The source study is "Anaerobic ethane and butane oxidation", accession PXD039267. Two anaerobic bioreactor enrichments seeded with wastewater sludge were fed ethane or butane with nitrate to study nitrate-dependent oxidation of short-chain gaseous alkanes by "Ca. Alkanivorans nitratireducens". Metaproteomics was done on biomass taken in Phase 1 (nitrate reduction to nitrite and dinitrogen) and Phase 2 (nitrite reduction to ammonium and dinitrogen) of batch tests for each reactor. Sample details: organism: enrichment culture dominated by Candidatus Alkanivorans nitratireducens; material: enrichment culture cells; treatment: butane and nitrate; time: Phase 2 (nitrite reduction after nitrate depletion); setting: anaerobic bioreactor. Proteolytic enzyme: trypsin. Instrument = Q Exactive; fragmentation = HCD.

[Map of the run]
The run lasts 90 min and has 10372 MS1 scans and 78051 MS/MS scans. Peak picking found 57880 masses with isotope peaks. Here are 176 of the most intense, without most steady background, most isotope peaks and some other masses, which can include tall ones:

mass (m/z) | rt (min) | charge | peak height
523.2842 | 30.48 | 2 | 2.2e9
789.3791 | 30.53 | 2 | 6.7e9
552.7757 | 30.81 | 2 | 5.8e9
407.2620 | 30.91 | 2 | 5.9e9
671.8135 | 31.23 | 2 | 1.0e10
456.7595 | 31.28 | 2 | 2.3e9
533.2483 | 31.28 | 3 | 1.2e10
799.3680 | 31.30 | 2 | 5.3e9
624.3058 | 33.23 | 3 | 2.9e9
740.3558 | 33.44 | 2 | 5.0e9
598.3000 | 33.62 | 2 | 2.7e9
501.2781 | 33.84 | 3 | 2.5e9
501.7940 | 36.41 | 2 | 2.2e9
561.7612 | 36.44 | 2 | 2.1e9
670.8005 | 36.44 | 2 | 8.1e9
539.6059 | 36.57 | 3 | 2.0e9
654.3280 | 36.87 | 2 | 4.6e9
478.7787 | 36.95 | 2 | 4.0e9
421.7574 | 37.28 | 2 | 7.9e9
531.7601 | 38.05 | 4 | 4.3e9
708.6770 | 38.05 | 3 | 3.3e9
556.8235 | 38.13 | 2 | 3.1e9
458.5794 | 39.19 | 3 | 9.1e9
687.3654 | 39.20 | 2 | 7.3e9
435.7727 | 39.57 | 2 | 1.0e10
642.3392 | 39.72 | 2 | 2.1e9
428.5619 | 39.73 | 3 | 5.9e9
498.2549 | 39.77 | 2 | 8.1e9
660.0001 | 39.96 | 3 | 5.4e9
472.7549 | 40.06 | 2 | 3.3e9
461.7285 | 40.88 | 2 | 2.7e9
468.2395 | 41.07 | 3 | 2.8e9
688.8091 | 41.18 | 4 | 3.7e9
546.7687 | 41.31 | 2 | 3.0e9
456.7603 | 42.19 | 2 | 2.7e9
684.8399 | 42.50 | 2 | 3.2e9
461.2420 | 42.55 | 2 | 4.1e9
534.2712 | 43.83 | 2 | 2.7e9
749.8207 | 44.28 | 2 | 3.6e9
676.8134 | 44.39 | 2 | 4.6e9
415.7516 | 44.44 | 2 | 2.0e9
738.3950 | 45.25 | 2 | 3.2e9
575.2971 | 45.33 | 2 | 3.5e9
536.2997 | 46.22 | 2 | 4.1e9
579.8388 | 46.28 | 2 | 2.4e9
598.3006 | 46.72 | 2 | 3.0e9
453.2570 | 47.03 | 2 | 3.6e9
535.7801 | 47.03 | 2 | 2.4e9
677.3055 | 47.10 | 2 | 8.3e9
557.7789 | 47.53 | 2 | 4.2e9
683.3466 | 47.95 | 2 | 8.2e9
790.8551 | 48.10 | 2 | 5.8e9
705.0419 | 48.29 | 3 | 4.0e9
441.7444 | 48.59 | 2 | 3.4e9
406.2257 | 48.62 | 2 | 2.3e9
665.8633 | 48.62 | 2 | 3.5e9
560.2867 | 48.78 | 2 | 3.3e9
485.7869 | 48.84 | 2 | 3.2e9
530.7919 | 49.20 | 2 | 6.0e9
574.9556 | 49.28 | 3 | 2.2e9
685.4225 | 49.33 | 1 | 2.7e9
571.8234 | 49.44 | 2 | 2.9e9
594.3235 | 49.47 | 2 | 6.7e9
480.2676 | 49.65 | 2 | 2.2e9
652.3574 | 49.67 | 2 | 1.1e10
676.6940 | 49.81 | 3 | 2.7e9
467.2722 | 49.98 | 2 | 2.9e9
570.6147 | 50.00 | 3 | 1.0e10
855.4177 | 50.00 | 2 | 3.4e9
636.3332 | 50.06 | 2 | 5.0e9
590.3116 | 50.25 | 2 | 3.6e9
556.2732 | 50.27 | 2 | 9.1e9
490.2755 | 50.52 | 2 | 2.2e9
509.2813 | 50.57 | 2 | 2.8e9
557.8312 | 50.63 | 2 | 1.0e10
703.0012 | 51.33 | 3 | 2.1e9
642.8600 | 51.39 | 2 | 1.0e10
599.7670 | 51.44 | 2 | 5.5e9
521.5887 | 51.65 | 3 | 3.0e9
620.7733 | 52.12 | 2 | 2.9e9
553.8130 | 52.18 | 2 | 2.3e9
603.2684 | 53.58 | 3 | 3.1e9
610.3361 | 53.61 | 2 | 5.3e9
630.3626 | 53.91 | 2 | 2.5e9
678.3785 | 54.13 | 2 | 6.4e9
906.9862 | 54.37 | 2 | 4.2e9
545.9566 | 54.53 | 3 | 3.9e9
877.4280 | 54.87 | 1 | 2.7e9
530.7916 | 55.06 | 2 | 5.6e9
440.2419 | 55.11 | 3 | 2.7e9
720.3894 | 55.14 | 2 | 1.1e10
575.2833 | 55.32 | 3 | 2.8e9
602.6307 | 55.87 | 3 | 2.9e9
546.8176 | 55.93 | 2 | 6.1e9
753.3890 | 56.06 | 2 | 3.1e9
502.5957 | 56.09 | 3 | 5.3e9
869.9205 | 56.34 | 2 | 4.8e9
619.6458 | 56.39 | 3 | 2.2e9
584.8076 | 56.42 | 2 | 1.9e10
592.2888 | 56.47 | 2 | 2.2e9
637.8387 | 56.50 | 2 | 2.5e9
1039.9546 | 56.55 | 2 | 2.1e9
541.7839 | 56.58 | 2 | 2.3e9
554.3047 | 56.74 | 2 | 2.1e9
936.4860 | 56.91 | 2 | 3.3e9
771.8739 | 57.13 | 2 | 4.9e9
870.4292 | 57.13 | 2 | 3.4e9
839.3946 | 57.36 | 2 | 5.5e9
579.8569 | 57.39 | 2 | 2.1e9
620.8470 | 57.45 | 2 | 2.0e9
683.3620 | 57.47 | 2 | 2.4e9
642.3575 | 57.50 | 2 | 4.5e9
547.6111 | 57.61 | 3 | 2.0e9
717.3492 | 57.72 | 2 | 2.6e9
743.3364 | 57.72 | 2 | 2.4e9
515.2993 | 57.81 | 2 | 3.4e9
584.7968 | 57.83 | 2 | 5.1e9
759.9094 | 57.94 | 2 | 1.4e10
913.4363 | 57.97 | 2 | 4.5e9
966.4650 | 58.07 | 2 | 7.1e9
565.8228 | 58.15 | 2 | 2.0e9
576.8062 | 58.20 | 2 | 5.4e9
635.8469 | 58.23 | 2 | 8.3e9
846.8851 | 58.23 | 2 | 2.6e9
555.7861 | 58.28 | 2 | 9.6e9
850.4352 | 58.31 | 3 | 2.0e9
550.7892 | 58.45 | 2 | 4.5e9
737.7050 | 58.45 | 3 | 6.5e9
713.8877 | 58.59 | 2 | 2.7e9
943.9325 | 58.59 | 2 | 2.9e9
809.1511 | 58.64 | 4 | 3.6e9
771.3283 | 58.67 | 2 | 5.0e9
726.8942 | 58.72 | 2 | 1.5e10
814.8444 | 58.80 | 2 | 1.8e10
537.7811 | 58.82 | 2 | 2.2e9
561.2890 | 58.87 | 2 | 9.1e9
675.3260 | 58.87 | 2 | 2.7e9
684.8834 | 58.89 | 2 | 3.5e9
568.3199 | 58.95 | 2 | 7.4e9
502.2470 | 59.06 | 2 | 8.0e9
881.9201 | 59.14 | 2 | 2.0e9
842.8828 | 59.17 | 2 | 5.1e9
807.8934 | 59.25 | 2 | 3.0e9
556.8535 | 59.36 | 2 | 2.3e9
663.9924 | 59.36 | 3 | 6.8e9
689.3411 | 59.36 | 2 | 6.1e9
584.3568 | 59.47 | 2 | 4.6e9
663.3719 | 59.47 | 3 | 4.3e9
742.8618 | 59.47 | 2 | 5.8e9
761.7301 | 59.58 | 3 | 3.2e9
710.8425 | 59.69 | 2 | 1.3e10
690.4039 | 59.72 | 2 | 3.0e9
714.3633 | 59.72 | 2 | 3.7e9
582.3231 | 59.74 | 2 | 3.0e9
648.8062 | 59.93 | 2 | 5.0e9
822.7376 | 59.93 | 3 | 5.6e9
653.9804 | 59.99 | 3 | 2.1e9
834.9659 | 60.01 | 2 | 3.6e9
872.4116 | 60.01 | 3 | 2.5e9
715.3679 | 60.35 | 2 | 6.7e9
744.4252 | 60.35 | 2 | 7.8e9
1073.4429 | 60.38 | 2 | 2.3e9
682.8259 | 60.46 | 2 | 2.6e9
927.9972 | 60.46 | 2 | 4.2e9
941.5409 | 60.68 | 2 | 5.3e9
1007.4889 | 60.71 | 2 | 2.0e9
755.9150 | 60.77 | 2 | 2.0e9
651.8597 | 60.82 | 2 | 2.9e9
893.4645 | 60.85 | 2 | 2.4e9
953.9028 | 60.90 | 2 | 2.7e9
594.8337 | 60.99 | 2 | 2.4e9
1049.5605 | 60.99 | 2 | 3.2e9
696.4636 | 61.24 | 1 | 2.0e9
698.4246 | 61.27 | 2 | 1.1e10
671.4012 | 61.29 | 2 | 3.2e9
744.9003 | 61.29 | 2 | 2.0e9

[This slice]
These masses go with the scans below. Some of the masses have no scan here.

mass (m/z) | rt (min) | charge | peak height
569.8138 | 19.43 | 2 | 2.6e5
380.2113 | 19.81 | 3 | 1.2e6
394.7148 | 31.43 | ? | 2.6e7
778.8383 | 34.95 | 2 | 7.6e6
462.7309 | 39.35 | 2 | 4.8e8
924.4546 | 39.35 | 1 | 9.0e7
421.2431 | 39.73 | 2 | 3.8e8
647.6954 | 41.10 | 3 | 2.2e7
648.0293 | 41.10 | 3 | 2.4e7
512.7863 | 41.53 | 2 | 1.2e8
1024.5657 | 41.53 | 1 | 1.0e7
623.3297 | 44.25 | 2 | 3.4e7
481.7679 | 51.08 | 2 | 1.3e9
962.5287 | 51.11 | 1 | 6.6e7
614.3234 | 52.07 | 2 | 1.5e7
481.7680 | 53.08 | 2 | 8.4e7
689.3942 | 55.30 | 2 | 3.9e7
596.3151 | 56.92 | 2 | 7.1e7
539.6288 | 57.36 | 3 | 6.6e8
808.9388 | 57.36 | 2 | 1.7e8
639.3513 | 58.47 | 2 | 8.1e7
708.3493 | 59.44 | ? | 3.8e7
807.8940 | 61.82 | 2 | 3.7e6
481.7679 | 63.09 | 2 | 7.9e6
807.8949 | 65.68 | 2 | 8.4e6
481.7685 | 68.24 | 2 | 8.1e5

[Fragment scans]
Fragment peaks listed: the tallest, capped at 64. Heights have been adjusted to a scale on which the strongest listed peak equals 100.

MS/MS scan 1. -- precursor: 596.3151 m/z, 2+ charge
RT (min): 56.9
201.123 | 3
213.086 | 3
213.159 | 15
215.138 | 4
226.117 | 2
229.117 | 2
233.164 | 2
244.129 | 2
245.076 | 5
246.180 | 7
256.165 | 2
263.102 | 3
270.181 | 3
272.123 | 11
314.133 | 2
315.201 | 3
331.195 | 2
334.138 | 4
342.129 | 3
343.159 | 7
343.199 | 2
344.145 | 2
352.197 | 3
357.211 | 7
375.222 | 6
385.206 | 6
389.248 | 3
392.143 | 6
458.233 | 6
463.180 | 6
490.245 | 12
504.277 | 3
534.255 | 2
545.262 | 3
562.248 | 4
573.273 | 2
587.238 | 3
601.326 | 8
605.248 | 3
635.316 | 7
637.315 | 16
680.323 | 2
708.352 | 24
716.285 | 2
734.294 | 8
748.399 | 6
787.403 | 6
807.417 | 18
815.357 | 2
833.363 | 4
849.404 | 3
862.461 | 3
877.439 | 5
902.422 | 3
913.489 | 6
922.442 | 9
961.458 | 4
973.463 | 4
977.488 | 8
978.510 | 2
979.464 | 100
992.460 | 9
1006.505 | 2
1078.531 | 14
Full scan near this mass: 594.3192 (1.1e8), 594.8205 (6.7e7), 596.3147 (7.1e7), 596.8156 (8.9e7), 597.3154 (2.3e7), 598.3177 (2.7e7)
Peptide candidates:
* LVGDVAFDEVK, high, 99%
What each peak is:
y2 246.180
y3 375.222
y4 490.245
y5 637.315
y6 708.352
y7 807.417
y8 922.442
y9 979.464
y10 1078.531
b2 213.159
b3 270.181
b4 385.206
y3-18 357.211
y9-18 961.458
internal EV-28 201.123
internal EV 229.117
internal DE 245.076
internal FD 263.102
internal VGD 272.123
internal AFD 334.138
internal GDVA 343.159
internal DEV 344.145
internal FDE 392.143
internal AFDE 463.180

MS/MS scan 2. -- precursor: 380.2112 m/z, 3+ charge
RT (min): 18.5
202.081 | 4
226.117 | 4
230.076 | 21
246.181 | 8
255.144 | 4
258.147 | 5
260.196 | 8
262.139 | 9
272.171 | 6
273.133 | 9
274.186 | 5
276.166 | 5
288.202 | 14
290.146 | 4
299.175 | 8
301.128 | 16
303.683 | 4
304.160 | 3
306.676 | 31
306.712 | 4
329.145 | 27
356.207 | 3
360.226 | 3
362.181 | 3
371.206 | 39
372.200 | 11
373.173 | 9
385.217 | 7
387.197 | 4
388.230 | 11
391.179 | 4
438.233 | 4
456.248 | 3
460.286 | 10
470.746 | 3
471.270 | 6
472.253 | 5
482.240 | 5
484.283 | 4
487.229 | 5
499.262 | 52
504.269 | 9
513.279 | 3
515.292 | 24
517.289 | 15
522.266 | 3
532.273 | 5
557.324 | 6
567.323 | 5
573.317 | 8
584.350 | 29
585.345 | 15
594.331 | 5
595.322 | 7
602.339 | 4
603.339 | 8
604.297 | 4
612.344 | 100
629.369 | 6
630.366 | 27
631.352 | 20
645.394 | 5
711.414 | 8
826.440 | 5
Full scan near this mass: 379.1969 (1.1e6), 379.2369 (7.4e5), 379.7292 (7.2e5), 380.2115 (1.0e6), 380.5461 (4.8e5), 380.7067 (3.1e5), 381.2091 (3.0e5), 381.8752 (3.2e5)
Peptide candidates:
* VVNDVPPKDR, high, 99%
What each peak is:
y2 290.146
y4 515.292
y4^2 258.147
y5 612.344
y5^2 306.676
y6 711.414
y6^2 356.207
y7 826.440
y8^2 470.746
y5-18 594.331
y5-17 595.322
internal VND 329.145
internal PPKD 438.233

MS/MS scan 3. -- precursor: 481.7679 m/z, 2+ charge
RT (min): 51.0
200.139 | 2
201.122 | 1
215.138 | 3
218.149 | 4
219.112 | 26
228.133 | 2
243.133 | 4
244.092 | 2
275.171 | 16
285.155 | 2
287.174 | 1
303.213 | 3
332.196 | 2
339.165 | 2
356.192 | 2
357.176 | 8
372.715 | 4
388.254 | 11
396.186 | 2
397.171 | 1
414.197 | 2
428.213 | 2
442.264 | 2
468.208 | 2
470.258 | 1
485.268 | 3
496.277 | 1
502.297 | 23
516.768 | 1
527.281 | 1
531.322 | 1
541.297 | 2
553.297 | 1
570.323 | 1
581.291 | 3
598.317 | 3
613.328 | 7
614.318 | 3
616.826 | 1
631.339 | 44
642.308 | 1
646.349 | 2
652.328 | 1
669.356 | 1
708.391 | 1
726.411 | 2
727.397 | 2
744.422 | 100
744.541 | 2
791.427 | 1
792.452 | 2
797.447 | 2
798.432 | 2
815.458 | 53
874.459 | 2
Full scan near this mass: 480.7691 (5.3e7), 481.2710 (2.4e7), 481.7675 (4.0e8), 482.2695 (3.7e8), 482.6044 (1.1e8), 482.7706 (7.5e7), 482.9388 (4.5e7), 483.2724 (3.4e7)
Peptide candidates:
* FAIDQLGAK, fairly high, 90%
What each peak is:
y2 218.149
y3 275.171
y4 388.254
y6 631.339
y7 744.422
y7^2 372.715
y8 815.458
b2 219.112
b3 332.196
y2-18 200.139
y2-17 201.122
y6-18 613.328
y6-17 614.318
y7-18 726.411
y7-17 727.397
y8-18 797.447
y8-17 798.432
internal DQ 244.092
internal IDQ 357.176
internal DQLG 414.197
internal AIDQ 428.213
internal IDQL 470.258

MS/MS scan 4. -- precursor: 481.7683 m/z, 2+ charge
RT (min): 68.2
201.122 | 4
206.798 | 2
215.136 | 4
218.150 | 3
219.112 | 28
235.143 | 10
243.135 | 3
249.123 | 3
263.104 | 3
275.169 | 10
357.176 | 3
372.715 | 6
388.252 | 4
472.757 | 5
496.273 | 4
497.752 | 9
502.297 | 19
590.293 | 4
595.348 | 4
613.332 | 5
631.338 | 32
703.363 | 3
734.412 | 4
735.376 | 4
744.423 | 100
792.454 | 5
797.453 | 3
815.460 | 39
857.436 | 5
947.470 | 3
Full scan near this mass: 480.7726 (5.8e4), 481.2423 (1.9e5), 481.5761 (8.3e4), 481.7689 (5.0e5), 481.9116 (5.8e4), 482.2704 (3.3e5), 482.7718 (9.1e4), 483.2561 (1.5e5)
The same precursor as scan 3, but 17 min later. The peaks in common include scan 3's b2, y2, y3, y4, y6, y7, y7^2 and y8.
Peptide candidates:
* FAIDQLGAK, high, 99%
What each peak is:
y2 218.150
y3 275.169
y4 388.252
y6 631.338
y7 744.423
y7^2 372.715
y8 815.460
b2 219.112
y2-17 201.122
y6-18 613.332
y8-18 797.453
p-18^2 472.757
internal IDQ 357.176

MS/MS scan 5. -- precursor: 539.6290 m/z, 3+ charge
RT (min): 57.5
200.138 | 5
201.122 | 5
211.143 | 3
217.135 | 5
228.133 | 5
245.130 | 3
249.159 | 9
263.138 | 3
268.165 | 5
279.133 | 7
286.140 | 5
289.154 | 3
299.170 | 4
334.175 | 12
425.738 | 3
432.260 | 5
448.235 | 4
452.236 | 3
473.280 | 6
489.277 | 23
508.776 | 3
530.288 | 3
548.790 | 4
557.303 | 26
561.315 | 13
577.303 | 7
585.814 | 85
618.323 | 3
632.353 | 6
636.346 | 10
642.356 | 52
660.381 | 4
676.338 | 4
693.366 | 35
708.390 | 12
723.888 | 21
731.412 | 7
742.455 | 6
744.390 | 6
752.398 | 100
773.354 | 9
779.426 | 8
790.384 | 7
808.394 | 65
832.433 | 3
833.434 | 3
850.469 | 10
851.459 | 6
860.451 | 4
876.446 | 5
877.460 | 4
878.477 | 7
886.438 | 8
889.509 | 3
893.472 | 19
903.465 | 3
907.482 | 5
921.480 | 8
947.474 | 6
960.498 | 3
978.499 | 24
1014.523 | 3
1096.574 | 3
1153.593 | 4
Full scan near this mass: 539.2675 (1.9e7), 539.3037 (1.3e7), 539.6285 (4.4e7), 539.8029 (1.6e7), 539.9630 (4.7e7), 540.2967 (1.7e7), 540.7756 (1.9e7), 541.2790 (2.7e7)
Peptide candidates:
* IGYLGPLINDETRR, high, 99%
What each peak is:
y3 432.260
y4 561.315
y5 676.338
y6 790.384
y7 903.465
y7^2 452.236
y8^2 508.776
y9^2 557.303
y10^2 585.814
y11^2 642.356
y12^2 723.888
y13^2 752.398
b3 334.175
y6-17 773.354
y7-17 886.438
y9-17 1096.574
y9-17^2 548.790
y10-17 1153.593
y10-17^2 577.303
internal IN-28 200.138
internal PL 211.143
internal IN 228.133
internal LGP 268.165

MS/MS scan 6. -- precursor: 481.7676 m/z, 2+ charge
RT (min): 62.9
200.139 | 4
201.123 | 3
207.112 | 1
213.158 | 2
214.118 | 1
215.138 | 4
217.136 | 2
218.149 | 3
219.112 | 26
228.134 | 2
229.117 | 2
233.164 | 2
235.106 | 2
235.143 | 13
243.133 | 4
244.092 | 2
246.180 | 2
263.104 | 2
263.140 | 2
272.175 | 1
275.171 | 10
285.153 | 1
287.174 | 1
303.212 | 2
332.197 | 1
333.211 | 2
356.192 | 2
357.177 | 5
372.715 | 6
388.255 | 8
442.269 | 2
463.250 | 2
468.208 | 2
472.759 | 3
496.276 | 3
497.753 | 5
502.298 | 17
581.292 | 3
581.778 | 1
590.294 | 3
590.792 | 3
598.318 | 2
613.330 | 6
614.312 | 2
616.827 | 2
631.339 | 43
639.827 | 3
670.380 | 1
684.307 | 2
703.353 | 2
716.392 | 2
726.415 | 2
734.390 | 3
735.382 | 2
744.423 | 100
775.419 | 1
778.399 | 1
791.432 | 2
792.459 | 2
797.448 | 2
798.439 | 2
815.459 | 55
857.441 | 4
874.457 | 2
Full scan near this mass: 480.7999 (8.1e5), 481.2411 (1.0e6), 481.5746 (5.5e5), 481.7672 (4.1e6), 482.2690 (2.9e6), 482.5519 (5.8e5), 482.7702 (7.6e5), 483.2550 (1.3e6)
The same precursor as scan 3, but 12 min later. Recurring here: that scan's b3, y2, y3, y4, y6, y7, y7^2 and y8.
Peptide candidates:
* FAIDQLGAK, fairly high, 90%
What each peak is:
y2 218.149
y3 275.171
y4 388.255
y6 631.339
y7 744.423
y7^2 372.715
y8 815.459
b2 219.112
b3 332.197
y2-18 200.139
y2-17 201.123
y6-18 613.330
y6-17 614.312
y7-18 726.415
y8-18 797.448
y8-17 798.439
p-18^2 472.759
internal ID 229.117
internal DQ 244.092
internal IDQ 357.177

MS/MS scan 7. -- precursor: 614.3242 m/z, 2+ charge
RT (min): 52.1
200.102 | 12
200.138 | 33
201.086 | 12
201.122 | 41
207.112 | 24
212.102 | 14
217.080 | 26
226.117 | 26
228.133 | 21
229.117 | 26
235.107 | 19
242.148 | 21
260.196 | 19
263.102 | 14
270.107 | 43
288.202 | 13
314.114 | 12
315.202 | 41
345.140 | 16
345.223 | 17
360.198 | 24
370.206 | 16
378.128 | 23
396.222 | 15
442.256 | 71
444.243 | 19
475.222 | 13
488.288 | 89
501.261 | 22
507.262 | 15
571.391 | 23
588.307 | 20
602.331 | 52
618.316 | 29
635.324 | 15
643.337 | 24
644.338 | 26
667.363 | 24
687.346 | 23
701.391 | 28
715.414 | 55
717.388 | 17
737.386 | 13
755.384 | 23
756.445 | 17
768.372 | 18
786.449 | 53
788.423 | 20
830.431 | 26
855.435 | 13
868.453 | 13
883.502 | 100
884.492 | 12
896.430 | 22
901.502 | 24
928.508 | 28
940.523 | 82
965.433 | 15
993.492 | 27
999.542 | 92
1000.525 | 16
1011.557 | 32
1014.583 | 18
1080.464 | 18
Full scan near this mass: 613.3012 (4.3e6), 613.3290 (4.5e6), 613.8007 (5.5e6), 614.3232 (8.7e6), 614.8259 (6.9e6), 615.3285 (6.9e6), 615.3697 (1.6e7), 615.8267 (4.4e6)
Peptide candidates:
* DTAGPALNPMIK, high, 99%
What each peak is:
y2 260.196
y4 488.288
y5 602.331
y6 715.414
y7 786.449
y8 883.502
y8^2 442.256
y9 940.523
y10 1011.557
b2 217.080
b4 345.140
b3-18 270.107
internal AGP 226.117
internal PALN 396.222

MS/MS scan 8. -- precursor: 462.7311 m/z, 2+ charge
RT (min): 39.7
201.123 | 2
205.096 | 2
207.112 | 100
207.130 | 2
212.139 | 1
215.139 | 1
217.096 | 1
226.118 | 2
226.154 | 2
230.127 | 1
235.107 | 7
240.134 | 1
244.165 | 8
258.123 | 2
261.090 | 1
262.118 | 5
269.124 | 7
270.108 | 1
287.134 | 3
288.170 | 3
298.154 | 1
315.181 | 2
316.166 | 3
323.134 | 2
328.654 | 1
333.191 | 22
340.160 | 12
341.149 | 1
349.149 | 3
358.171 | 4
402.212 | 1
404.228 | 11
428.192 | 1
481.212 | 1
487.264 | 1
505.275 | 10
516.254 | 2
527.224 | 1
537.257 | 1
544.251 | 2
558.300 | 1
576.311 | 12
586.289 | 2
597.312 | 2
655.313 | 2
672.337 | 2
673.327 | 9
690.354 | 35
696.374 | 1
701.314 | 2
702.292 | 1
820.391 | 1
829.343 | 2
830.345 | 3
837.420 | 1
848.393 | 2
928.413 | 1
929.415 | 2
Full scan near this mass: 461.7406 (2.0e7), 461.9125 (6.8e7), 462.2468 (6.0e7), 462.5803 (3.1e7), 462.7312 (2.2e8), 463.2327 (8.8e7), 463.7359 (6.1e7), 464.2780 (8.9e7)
Peptide candidates:
* SFNATAWK, high, 99%
What each peak is:
y2 333.191
y3 404.228
y4 505.275
y5 576.311
y6 690.354
y7 837.420
b2 235.107
b3 349.149
y2-18 315.181
y2-17 316.166
y4-18 487.264
y5-18 558.300
y6-17 673.327
y7-17 820.391
b2-18 217.096
a2 207.112
internal AW-28 230.127
internal AW 258.123
internal FN 262.118
internal NAT-18 269.124
internal NAT 287.134
internal NATA 358.171

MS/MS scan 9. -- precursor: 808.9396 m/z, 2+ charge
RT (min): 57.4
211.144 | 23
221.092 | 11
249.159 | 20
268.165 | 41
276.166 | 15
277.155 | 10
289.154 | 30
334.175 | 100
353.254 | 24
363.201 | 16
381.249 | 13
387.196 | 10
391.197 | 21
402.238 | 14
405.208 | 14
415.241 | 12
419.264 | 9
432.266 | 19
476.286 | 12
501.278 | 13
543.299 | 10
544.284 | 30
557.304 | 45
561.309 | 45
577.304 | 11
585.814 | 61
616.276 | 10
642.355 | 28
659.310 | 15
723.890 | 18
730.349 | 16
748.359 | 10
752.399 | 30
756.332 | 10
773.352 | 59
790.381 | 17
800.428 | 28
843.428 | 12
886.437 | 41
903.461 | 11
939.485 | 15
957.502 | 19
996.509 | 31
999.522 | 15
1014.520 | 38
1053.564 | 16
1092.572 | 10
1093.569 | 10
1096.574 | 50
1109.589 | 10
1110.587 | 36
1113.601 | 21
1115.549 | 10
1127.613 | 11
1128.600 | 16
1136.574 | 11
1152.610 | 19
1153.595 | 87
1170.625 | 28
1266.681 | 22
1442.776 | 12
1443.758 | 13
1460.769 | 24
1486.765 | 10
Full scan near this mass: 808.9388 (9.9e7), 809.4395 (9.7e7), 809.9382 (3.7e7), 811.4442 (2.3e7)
Same neutral mass as scan 5, at another charge and at about the same time. The peaks in common include scan 5's y4, y6, y7, y9^2, y10^2, y11^2, y12^2 and y13^2.
Peptide candidates:
* IGYLGPLINDETRR, high, 99%
What each peak is:
y3 432.266
y4 561.309
y6 790.381
y7 903.461
y9 1113.601
y9^2 557.304
y10 1170.625
y10^2 585.814
y11^2 642.355
y12^2 723.890
y13^2 752.399
b3 334.175
b13 1442.776
y3-17 415.241
y4-18 543.299
y4-17 544.284
y5-17 659.310
y6-17 773.352
y7-17 886.437
y8-17 999.522
y9-17 1096.574
y10-18 1152.610
y10-17 1153.595
y10-17^2 577.304
y11-17 1266.681
y13-17 1486.765
p-17^2 800.428
internal PL 211.144
internal GY 221.092
internal YL-28 249.159
internal LGP 268.165
internal YL 277.155
internal LGPL 381.249
internal ETR 387.196
internal GYLG 391.197

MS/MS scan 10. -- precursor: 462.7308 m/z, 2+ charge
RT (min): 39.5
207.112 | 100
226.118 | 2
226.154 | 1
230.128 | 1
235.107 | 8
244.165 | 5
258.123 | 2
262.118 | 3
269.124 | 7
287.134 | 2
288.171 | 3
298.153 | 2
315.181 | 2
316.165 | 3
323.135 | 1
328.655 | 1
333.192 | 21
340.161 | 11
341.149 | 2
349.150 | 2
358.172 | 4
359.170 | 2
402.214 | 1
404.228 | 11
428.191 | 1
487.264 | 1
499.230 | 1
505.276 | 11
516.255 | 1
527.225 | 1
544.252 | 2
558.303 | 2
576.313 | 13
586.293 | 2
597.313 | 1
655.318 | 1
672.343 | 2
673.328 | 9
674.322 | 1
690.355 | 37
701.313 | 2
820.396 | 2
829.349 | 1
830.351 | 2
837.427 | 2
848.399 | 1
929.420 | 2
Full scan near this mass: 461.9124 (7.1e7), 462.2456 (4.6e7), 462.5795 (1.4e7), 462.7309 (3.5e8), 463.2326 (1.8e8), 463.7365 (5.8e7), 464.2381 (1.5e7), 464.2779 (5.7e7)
The same precursor as scan 8 and at about the same time. Recurring here: that scan's b2, b3, y2, y3, y4, y5, y6 and y7.
Peptide candidates:
* SFNATAWK, high, 99%
What each peak is:
y2 333.192
y3 404.228
y4 505.276
y5 576.313
y6 690.355
y7 837.427
b2 235.107
b3 349.150
y2-18 315.181
y2-17 316.165
y4-18 487.264
y5-18 558.303
y6-18 672.343
y6-17 673.328
y7-17 820.396
a2 207.112
internal AW-28 230.128
internal AW 258.123
internal FN 262.118
internal NAT-18 269.124
internal NAT 287.134
internal NATA 358.172
internal TAW 359.170

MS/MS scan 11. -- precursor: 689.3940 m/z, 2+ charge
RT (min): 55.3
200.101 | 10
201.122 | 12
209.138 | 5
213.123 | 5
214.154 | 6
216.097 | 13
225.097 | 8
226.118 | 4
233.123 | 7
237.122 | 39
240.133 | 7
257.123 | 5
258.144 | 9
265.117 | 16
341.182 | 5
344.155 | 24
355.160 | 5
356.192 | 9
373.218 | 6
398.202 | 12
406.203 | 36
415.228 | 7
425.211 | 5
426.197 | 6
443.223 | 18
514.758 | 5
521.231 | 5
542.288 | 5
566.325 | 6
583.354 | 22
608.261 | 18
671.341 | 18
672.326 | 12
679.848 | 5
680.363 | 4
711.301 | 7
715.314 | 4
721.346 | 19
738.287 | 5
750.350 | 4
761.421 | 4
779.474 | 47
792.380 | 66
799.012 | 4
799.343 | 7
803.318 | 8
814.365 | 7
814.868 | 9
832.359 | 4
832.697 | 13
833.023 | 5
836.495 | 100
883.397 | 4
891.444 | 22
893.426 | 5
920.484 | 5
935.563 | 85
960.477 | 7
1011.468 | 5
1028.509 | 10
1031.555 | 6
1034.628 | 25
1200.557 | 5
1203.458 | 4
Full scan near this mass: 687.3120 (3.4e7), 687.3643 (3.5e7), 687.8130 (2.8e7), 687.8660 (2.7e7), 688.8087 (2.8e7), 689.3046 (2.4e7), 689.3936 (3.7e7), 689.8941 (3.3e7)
Peptide candidates:
* SGAQVVGPVPLPTR, high, 99%
What each peak is:
y3 373.218
y5 583.354
y7 779.474
y8 836.495
y9 935.563
y10 1034.628
b3 216.097
b4 344.155
b5 443.223
b6 542.288
y3-17 356.192
y5-17 566.325
b5-18 425.211
b5-17 426.197
a5 415.228
internal AQ 200.101
internal GAQ 257.123

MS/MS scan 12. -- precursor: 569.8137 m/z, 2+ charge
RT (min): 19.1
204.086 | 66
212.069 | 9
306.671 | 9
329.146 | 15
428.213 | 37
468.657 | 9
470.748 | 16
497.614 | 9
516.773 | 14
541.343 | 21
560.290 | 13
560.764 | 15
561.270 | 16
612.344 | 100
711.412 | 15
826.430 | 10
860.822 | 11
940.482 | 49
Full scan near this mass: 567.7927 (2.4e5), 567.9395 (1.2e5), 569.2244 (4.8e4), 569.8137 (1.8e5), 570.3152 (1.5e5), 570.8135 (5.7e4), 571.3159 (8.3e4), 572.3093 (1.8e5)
Same neutral mass as scan 2, in a different charge state. Shared peaks include that scan's y5, y6 and y8^2.
Peptide candidates:
* VVNDVPPKDR, fairly high, 90%
What each peak is:
y5 612.344
y6 711.412
y8 940.482
y8^2 470.748
b4 428.213
internal VND 329.146

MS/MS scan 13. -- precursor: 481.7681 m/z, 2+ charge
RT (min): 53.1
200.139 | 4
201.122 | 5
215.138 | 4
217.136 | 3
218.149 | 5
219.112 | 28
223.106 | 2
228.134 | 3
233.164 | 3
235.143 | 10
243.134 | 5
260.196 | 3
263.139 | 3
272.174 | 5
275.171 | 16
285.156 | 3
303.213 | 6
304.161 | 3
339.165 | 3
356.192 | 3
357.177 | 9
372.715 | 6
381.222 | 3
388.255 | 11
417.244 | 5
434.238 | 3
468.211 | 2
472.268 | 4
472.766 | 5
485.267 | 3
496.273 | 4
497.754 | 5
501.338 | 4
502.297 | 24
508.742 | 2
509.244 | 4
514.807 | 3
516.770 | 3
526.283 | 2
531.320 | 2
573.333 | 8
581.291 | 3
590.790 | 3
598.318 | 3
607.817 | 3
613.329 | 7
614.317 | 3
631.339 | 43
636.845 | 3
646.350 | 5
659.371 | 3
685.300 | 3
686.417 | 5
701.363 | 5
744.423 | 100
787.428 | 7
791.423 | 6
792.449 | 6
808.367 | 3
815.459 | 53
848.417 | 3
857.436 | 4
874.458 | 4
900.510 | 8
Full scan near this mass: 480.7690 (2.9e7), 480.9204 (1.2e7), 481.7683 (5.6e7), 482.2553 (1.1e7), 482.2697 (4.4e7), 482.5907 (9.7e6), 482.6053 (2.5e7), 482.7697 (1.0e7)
The same precursor as scan 3, but 2 min later. The peaks in common include that scan's b2, y2, y3, y4, y6, y7, y7^2 and y8.
Peptide candidates:
* FAIDQLGAK, high, 99%
What each peak is:
y2 218.149
y3 275.171
y4 388.255
y6 631.339
y7 744.423
y7^2 372.715
y8 815.459
b2 219.112
y2-18 200.139
y2-17 201.122
y6-18 613.329
y6-17 614.317
p-18^2 472.766
internal IDQ 357.177

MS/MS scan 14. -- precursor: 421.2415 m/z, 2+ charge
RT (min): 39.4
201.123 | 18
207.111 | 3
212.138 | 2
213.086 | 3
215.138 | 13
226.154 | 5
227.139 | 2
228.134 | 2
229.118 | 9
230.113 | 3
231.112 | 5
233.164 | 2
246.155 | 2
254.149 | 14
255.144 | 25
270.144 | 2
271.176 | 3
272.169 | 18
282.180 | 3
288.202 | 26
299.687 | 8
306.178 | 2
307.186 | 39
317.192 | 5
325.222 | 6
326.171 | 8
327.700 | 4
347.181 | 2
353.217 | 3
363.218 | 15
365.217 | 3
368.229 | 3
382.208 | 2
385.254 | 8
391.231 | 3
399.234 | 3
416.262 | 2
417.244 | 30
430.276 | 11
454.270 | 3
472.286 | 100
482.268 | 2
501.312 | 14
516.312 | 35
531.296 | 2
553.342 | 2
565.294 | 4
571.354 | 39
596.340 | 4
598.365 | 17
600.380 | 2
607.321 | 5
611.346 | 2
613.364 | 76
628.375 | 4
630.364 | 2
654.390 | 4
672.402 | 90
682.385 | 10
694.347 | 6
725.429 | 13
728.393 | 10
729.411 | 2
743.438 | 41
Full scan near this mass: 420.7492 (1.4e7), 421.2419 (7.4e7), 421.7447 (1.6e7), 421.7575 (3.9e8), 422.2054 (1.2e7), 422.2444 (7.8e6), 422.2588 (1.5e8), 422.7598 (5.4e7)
Peptide candidates:
* IDPVEIR, low, 50%
* LDPVELR, low, 50%
These differ only by I and L, which have the same mass.
What each peak is for the first candidate:
y2 288.202
y3 417.244
y4 516.312
y5 613.364
y5^2 307.186
y6 728.393
b2 229.118
b3 326.171
y2-17 271.176
y3-18 399.234
y5-17 596.340
a2 201.123

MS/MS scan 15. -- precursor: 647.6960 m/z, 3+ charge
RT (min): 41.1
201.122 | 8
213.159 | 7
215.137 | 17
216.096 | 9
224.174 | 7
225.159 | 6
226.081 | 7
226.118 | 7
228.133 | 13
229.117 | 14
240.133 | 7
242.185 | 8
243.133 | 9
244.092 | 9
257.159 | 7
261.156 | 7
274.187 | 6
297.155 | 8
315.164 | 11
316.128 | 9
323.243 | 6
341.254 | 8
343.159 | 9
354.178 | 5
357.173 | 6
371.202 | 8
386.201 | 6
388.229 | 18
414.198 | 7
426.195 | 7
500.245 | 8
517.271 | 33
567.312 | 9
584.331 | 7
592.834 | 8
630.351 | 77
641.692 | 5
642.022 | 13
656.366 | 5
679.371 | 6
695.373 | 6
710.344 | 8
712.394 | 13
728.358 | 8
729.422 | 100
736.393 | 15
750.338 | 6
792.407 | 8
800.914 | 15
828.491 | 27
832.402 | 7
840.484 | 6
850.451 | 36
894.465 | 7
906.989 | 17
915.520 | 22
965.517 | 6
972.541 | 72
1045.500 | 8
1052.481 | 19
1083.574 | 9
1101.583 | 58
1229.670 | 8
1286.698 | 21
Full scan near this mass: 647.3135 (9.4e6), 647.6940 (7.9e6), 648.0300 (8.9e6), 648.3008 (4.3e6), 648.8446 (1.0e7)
Peptide candidates:
* KIVENAGKEGSVVIENVR, high, 99%
What each peak is:
y2 274.187
y3 388.229
y4 517.271
y5 630.351
y6 729.422
y7 828.491
y8 915.520
y9 972.541
y10 1101.583
y11 1229.670
y12 1286.698
y13^2 679.371
y14^2 736.393
y15^2 800.914
y16^2 850.451
y17^2 906.989
b2 242.185
b3 341.254
b5 584.331
b7 712.394
b8 840.484
b13^2 656.366
y2-17 257.159
y3-17 371.202
y4-17 500.245
y10-18 1083.574
y15-17^2 792.407
b2-18 224.174
b2-17 225.159
b3-18 323.243
b5-17 567.312
b7-17 695.373
p-18^3 641.692
p-17^3 642.022
internal VE-28 201.122
internal IV 213.159
internal IE-28 215.137
internal EN-28 216.096
internal EN-18 226.081
internal VE 229.117
internal IE 243.133
internal EN 244.092
internal GKE-18 297.155
internal GKE 315.164
internal VEN 343.159
internal IEN 357.173
internal AGKE 386.201
internal VENA 414.198

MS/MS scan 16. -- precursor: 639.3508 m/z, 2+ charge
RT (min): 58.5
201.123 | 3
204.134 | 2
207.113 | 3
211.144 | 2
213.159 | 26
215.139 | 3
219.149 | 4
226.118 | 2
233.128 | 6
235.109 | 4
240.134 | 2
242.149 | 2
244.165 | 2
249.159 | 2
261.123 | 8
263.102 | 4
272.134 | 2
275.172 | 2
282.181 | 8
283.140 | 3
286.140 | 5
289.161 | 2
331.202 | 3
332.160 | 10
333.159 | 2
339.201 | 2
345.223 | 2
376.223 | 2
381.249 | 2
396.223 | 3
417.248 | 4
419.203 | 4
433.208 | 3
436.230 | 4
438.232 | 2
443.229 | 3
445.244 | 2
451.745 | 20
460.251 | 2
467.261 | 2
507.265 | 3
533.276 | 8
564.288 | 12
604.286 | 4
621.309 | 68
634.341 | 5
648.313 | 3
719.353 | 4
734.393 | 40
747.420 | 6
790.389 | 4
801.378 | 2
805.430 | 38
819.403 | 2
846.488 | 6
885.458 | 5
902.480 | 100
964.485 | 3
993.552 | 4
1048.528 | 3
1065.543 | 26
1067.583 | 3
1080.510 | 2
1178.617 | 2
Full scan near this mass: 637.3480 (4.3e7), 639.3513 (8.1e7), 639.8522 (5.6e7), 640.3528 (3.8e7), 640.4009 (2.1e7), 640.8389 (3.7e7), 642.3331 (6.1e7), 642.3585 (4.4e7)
Peptide candidates:
* VIYPAIGGAFGGR, high, 99%
What each peak is:
y3 289.161
y4 436.230
y5 507.265
y6 564.288
y7 621.309
y8 734.393
y9 805.430
y10 902.480
y10^2 451.745
y11 1065.543
y11^2 533.276
b2 213.159
b3 376.223
y3-17 272.134
y4-17 419.203
y7-17 604.286
y10-17 885.458
y10-17^2 443.229
y11-17 1048.528
internal YP-28 233.128
internal AIG 242.149
internal YP 261.123
internal PAI 282.181
internal YPA 332.160
internal PAIG 339.201
internal PAIGG 396.223
internal IYPA 445.244
internal PAIGGA 467.261

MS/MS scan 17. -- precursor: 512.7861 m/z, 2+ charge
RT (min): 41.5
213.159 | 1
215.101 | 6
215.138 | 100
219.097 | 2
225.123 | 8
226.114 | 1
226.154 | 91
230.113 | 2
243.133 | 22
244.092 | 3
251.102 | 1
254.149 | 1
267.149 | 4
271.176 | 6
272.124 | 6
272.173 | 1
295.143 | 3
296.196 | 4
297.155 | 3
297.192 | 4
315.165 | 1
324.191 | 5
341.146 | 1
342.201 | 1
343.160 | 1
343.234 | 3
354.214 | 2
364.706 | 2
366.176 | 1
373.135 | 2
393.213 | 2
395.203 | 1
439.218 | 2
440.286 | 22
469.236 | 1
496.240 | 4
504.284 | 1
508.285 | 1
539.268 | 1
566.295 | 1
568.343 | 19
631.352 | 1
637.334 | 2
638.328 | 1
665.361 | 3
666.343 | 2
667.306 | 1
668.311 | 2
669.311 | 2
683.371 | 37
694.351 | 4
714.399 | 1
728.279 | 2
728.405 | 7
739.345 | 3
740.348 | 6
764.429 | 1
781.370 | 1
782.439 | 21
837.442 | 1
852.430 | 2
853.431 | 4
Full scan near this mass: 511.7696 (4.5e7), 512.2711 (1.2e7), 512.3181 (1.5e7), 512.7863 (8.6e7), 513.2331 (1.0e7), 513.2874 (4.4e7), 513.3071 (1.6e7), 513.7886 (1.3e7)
Peptide candidates:
* ELVDGAPKPV, high, 99%
What each peak is:
y2 215.138
y3 343.234
y4 440.286
y6 568.343
y7 683.371
y8 782.439
b2 243.133
b3 342.201
y7-18 665.361
y7-17 666.343
y8-18 764.429
b2-18 225.123
b3-18 324.191
b4-18 439.218
b5-18 496.240
internal LV 213.159
internal VD 215.101
internal PK 226.154
internal DGA 244.092
internal VDG 272.124
internal APK 297.192
internal DGAP 341.146
internal VDGA 343.160
internal GAPK 354.214

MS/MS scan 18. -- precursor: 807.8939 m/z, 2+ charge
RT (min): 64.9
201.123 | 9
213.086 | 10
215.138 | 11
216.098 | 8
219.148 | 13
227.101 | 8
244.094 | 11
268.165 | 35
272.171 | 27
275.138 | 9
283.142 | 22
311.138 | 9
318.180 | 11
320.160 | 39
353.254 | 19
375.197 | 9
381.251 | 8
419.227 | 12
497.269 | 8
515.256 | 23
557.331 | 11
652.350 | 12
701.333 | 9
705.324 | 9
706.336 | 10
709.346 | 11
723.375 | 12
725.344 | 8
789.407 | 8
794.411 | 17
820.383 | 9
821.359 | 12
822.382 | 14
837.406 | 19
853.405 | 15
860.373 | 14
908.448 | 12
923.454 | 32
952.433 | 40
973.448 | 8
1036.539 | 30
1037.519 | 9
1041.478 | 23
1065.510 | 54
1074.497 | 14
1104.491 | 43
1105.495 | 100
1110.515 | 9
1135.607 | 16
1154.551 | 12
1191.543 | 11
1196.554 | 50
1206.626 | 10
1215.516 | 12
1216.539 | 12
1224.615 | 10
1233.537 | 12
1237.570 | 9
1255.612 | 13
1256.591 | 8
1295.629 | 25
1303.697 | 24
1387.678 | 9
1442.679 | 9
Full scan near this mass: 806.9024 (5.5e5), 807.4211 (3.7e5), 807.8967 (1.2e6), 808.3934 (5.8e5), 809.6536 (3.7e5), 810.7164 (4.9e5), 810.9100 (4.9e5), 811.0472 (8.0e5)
Peptide candidates:
* TAFVMLDQANDYVK, high, 99%
What each peak is:
y6 709.346
y7 837.406
y8 952.433
y9 1065.510
y10 1196.554
y11 1295.629
y12 1442.679
b3 320.160
b4 419.227
y7-17 820.383
b10-17 1074.497
internal AFV 318.180

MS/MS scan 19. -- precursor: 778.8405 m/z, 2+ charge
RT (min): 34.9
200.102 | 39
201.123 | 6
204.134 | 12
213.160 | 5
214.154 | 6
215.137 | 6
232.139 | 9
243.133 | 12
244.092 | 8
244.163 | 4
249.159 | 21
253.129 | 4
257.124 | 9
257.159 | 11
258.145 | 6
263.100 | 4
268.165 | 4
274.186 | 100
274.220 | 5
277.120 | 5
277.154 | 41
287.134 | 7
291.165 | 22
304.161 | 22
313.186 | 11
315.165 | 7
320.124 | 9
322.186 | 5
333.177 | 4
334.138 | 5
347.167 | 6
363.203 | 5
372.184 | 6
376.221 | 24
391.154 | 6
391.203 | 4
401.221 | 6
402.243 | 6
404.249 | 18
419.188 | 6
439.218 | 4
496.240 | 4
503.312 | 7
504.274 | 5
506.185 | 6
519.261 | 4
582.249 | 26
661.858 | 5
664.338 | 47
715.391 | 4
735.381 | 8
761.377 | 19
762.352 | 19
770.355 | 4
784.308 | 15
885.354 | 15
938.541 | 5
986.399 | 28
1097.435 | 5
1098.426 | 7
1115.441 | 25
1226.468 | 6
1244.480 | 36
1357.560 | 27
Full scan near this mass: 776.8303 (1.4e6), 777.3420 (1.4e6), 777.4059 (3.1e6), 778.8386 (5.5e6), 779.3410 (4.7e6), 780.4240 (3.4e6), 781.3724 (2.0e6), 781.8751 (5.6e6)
Peptide candidates:
* AQIEETTSDYDRE, high, 99%
What each peak is:
y2 304.161
y3 419.188
y4 582.249
y6 784.308
y7 885.354
y8 986.399
y9 1115.441
y10 1244.480
y11 1357.560
b2 200.102
b3 313.186
y2-17 287.134
y9-18 1097.435
y9-17 1098.426
y10-18 1226.468

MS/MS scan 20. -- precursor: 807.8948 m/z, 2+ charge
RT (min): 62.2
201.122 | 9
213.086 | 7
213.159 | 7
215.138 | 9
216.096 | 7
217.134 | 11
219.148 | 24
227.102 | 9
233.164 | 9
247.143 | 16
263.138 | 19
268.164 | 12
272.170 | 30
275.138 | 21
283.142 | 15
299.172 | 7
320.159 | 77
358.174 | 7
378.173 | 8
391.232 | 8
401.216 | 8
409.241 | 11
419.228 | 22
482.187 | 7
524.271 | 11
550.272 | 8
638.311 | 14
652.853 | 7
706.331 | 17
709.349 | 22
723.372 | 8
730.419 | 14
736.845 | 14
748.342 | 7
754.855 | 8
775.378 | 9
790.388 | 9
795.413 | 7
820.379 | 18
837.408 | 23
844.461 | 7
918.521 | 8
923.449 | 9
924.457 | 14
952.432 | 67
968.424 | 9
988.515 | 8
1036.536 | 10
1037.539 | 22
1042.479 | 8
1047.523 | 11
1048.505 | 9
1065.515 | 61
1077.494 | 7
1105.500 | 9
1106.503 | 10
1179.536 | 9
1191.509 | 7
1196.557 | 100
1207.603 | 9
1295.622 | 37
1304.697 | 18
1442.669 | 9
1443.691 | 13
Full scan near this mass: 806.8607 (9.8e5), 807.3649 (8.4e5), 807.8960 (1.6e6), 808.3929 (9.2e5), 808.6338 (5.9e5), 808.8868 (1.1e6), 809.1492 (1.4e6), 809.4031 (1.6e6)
Same precursor as scan 18, but 3 min earlier. Recurring here: that scan's b3, b4, y6, y7, y8, y9, y10 and y11.
Peptide candidates:
* TAFVMLDQANDYVK, high, 99%
What each peak is:
y3 409.241
y4 524.271
y5 638.311
y6 709.349
y7 837.408
y8 952.432
y9 1065.515
y10 1196.557
y11 1295.622
b3 320.159
b4 419.228
b5 550.272
y3-18 391.232
y7-17 820.379
y10-17 1179.536
b4-18 401.216
internal FV-28 219.148
internal FV 247.143
internal YV 263.138

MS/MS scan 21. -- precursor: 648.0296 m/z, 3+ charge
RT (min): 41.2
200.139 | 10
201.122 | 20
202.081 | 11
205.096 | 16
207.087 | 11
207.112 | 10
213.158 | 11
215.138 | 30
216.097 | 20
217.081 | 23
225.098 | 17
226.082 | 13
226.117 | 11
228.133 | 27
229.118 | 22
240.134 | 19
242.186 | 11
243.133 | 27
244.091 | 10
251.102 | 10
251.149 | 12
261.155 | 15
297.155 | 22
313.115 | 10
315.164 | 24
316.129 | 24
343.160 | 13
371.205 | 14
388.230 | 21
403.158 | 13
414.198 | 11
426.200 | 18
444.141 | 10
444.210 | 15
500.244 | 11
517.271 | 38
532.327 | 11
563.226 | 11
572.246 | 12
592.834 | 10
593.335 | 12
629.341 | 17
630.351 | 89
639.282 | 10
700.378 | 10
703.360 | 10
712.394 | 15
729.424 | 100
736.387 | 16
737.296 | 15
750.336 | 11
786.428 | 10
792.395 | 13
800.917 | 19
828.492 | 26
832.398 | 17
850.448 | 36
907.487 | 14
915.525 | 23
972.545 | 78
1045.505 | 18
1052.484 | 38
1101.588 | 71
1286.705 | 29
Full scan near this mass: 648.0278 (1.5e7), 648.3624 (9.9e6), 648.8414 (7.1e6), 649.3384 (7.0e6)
Peptide candidates:
* KIVENAGKEGSVVIENVR as its M+1 isotope, high, 99%
What each peak is:
y3 388.230
y4 517.271
y5 630.351
y6 729.424
y7 828.492
y8 915.525
y9 972.545
y10 1101.588
y12 1286.705
y15^2 800.917
y16^2 850.448
b2 242.186
b7 712.394
y3-17 371.205
y4-17 500.244
y15-17^2 792.395
internal VE-28 201.122
internal IV 213.158
internal IE-28 215.138
internal EN-28 216.097
internal EN-18 226.082
internal VE 229.118
internal IE 243.133
internal EN 244.091
internal GKE-18 297.155
internal GKE 315.164
internal VEN 343.160
internal VENA 414.198

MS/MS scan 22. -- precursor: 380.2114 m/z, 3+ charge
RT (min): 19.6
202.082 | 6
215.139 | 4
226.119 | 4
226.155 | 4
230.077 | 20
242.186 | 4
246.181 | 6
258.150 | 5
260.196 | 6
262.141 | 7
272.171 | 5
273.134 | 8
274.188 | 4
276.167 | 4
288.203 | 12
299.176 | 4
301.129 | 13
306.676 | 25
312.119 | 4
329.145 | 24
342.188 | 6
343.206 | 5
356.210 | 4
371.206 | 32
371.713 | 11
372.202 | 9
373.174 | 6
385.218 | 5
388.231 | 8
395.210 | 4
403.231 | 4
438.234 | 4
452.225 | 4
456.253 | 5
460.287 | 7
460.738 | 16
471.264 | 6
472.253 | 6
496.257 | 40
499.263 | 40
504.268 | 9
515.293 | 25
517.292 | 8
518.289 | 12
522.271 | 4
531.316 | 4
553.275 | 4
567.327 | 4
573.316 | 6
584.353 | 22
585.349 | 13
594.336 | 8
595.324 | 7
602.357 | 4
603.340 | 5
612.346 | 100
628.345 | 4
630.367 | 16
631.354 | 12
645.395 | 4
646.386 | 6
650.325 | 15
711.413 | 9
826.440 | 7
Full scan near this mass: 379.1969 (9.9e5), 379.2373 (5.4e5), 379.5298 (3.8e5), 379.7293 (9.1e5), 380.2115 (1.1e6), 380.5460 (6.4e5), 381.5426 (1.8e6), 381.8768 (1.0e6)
Same precursor as scan 2. Recurring here: scan 2's y4, y4^2, y5, y5^2, y6, y6^2 and y7.
Peptide candidates:
* VVNDVPPKDR, fairly high, 90%
What each peak is:
y4 515.293
y4^2 258.150
y5 612.346
y5^2 306.676
y6 711.413
y6^2 356.210
y7 826.440
y5-18 594.336
y5-17 595.324
internal VND 329.145
internal PPKD 438.234

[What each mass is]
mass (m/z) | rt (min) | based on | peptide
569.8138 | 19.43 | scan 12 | VVNDVPPKDR
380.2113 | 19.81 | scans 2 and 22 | VVNDVPPKDR
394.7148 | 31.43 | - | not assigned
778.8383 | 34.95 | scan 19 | AQIEETTSDYDRE
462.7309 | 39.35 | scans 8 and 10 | SFNATAWK
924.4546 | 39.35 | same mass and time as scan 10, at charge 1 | SFNATAWK
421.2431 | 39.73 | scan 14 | IDPVEIR (I or L uncertain)
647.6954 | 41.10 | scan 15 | KIVENAGKEGSVVIENVR
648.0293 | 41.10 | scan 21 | KIVENAGKEGSVVIENVR as its M+1 isotope
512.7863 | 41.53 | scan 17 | ELVDGAPKPV
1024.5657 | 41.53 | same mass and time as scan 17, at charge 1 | ELVDGAPKPV
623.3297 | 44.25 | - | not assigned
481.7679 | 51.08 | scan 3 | FAIDQLGAK
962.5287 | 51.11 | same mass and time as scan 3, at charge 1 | FAIDQLGAK
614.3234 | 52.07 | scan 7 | DTAGPALNPMIK
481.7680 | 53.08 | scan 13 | FAIDQLGAK
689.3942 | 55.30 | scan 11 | SGAQVVGPVPLPTR
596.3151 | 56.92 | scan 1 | LVGDVAFDEVK
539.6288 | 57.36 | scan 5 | IGYLGPLINDETRR
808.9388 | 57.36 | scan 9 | IGYLGPLINDETRR
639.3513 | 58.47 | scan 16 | VIYPAIGGAFGGR
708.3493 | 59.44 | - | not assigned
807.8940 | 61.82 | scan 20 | TAFVMLDQANDYVK
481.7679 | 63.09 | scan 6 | FAIDQLGAK
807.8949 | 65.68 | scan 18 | TAFVMLDQANDYVK
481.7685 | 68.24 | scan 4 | FAIDQLGAK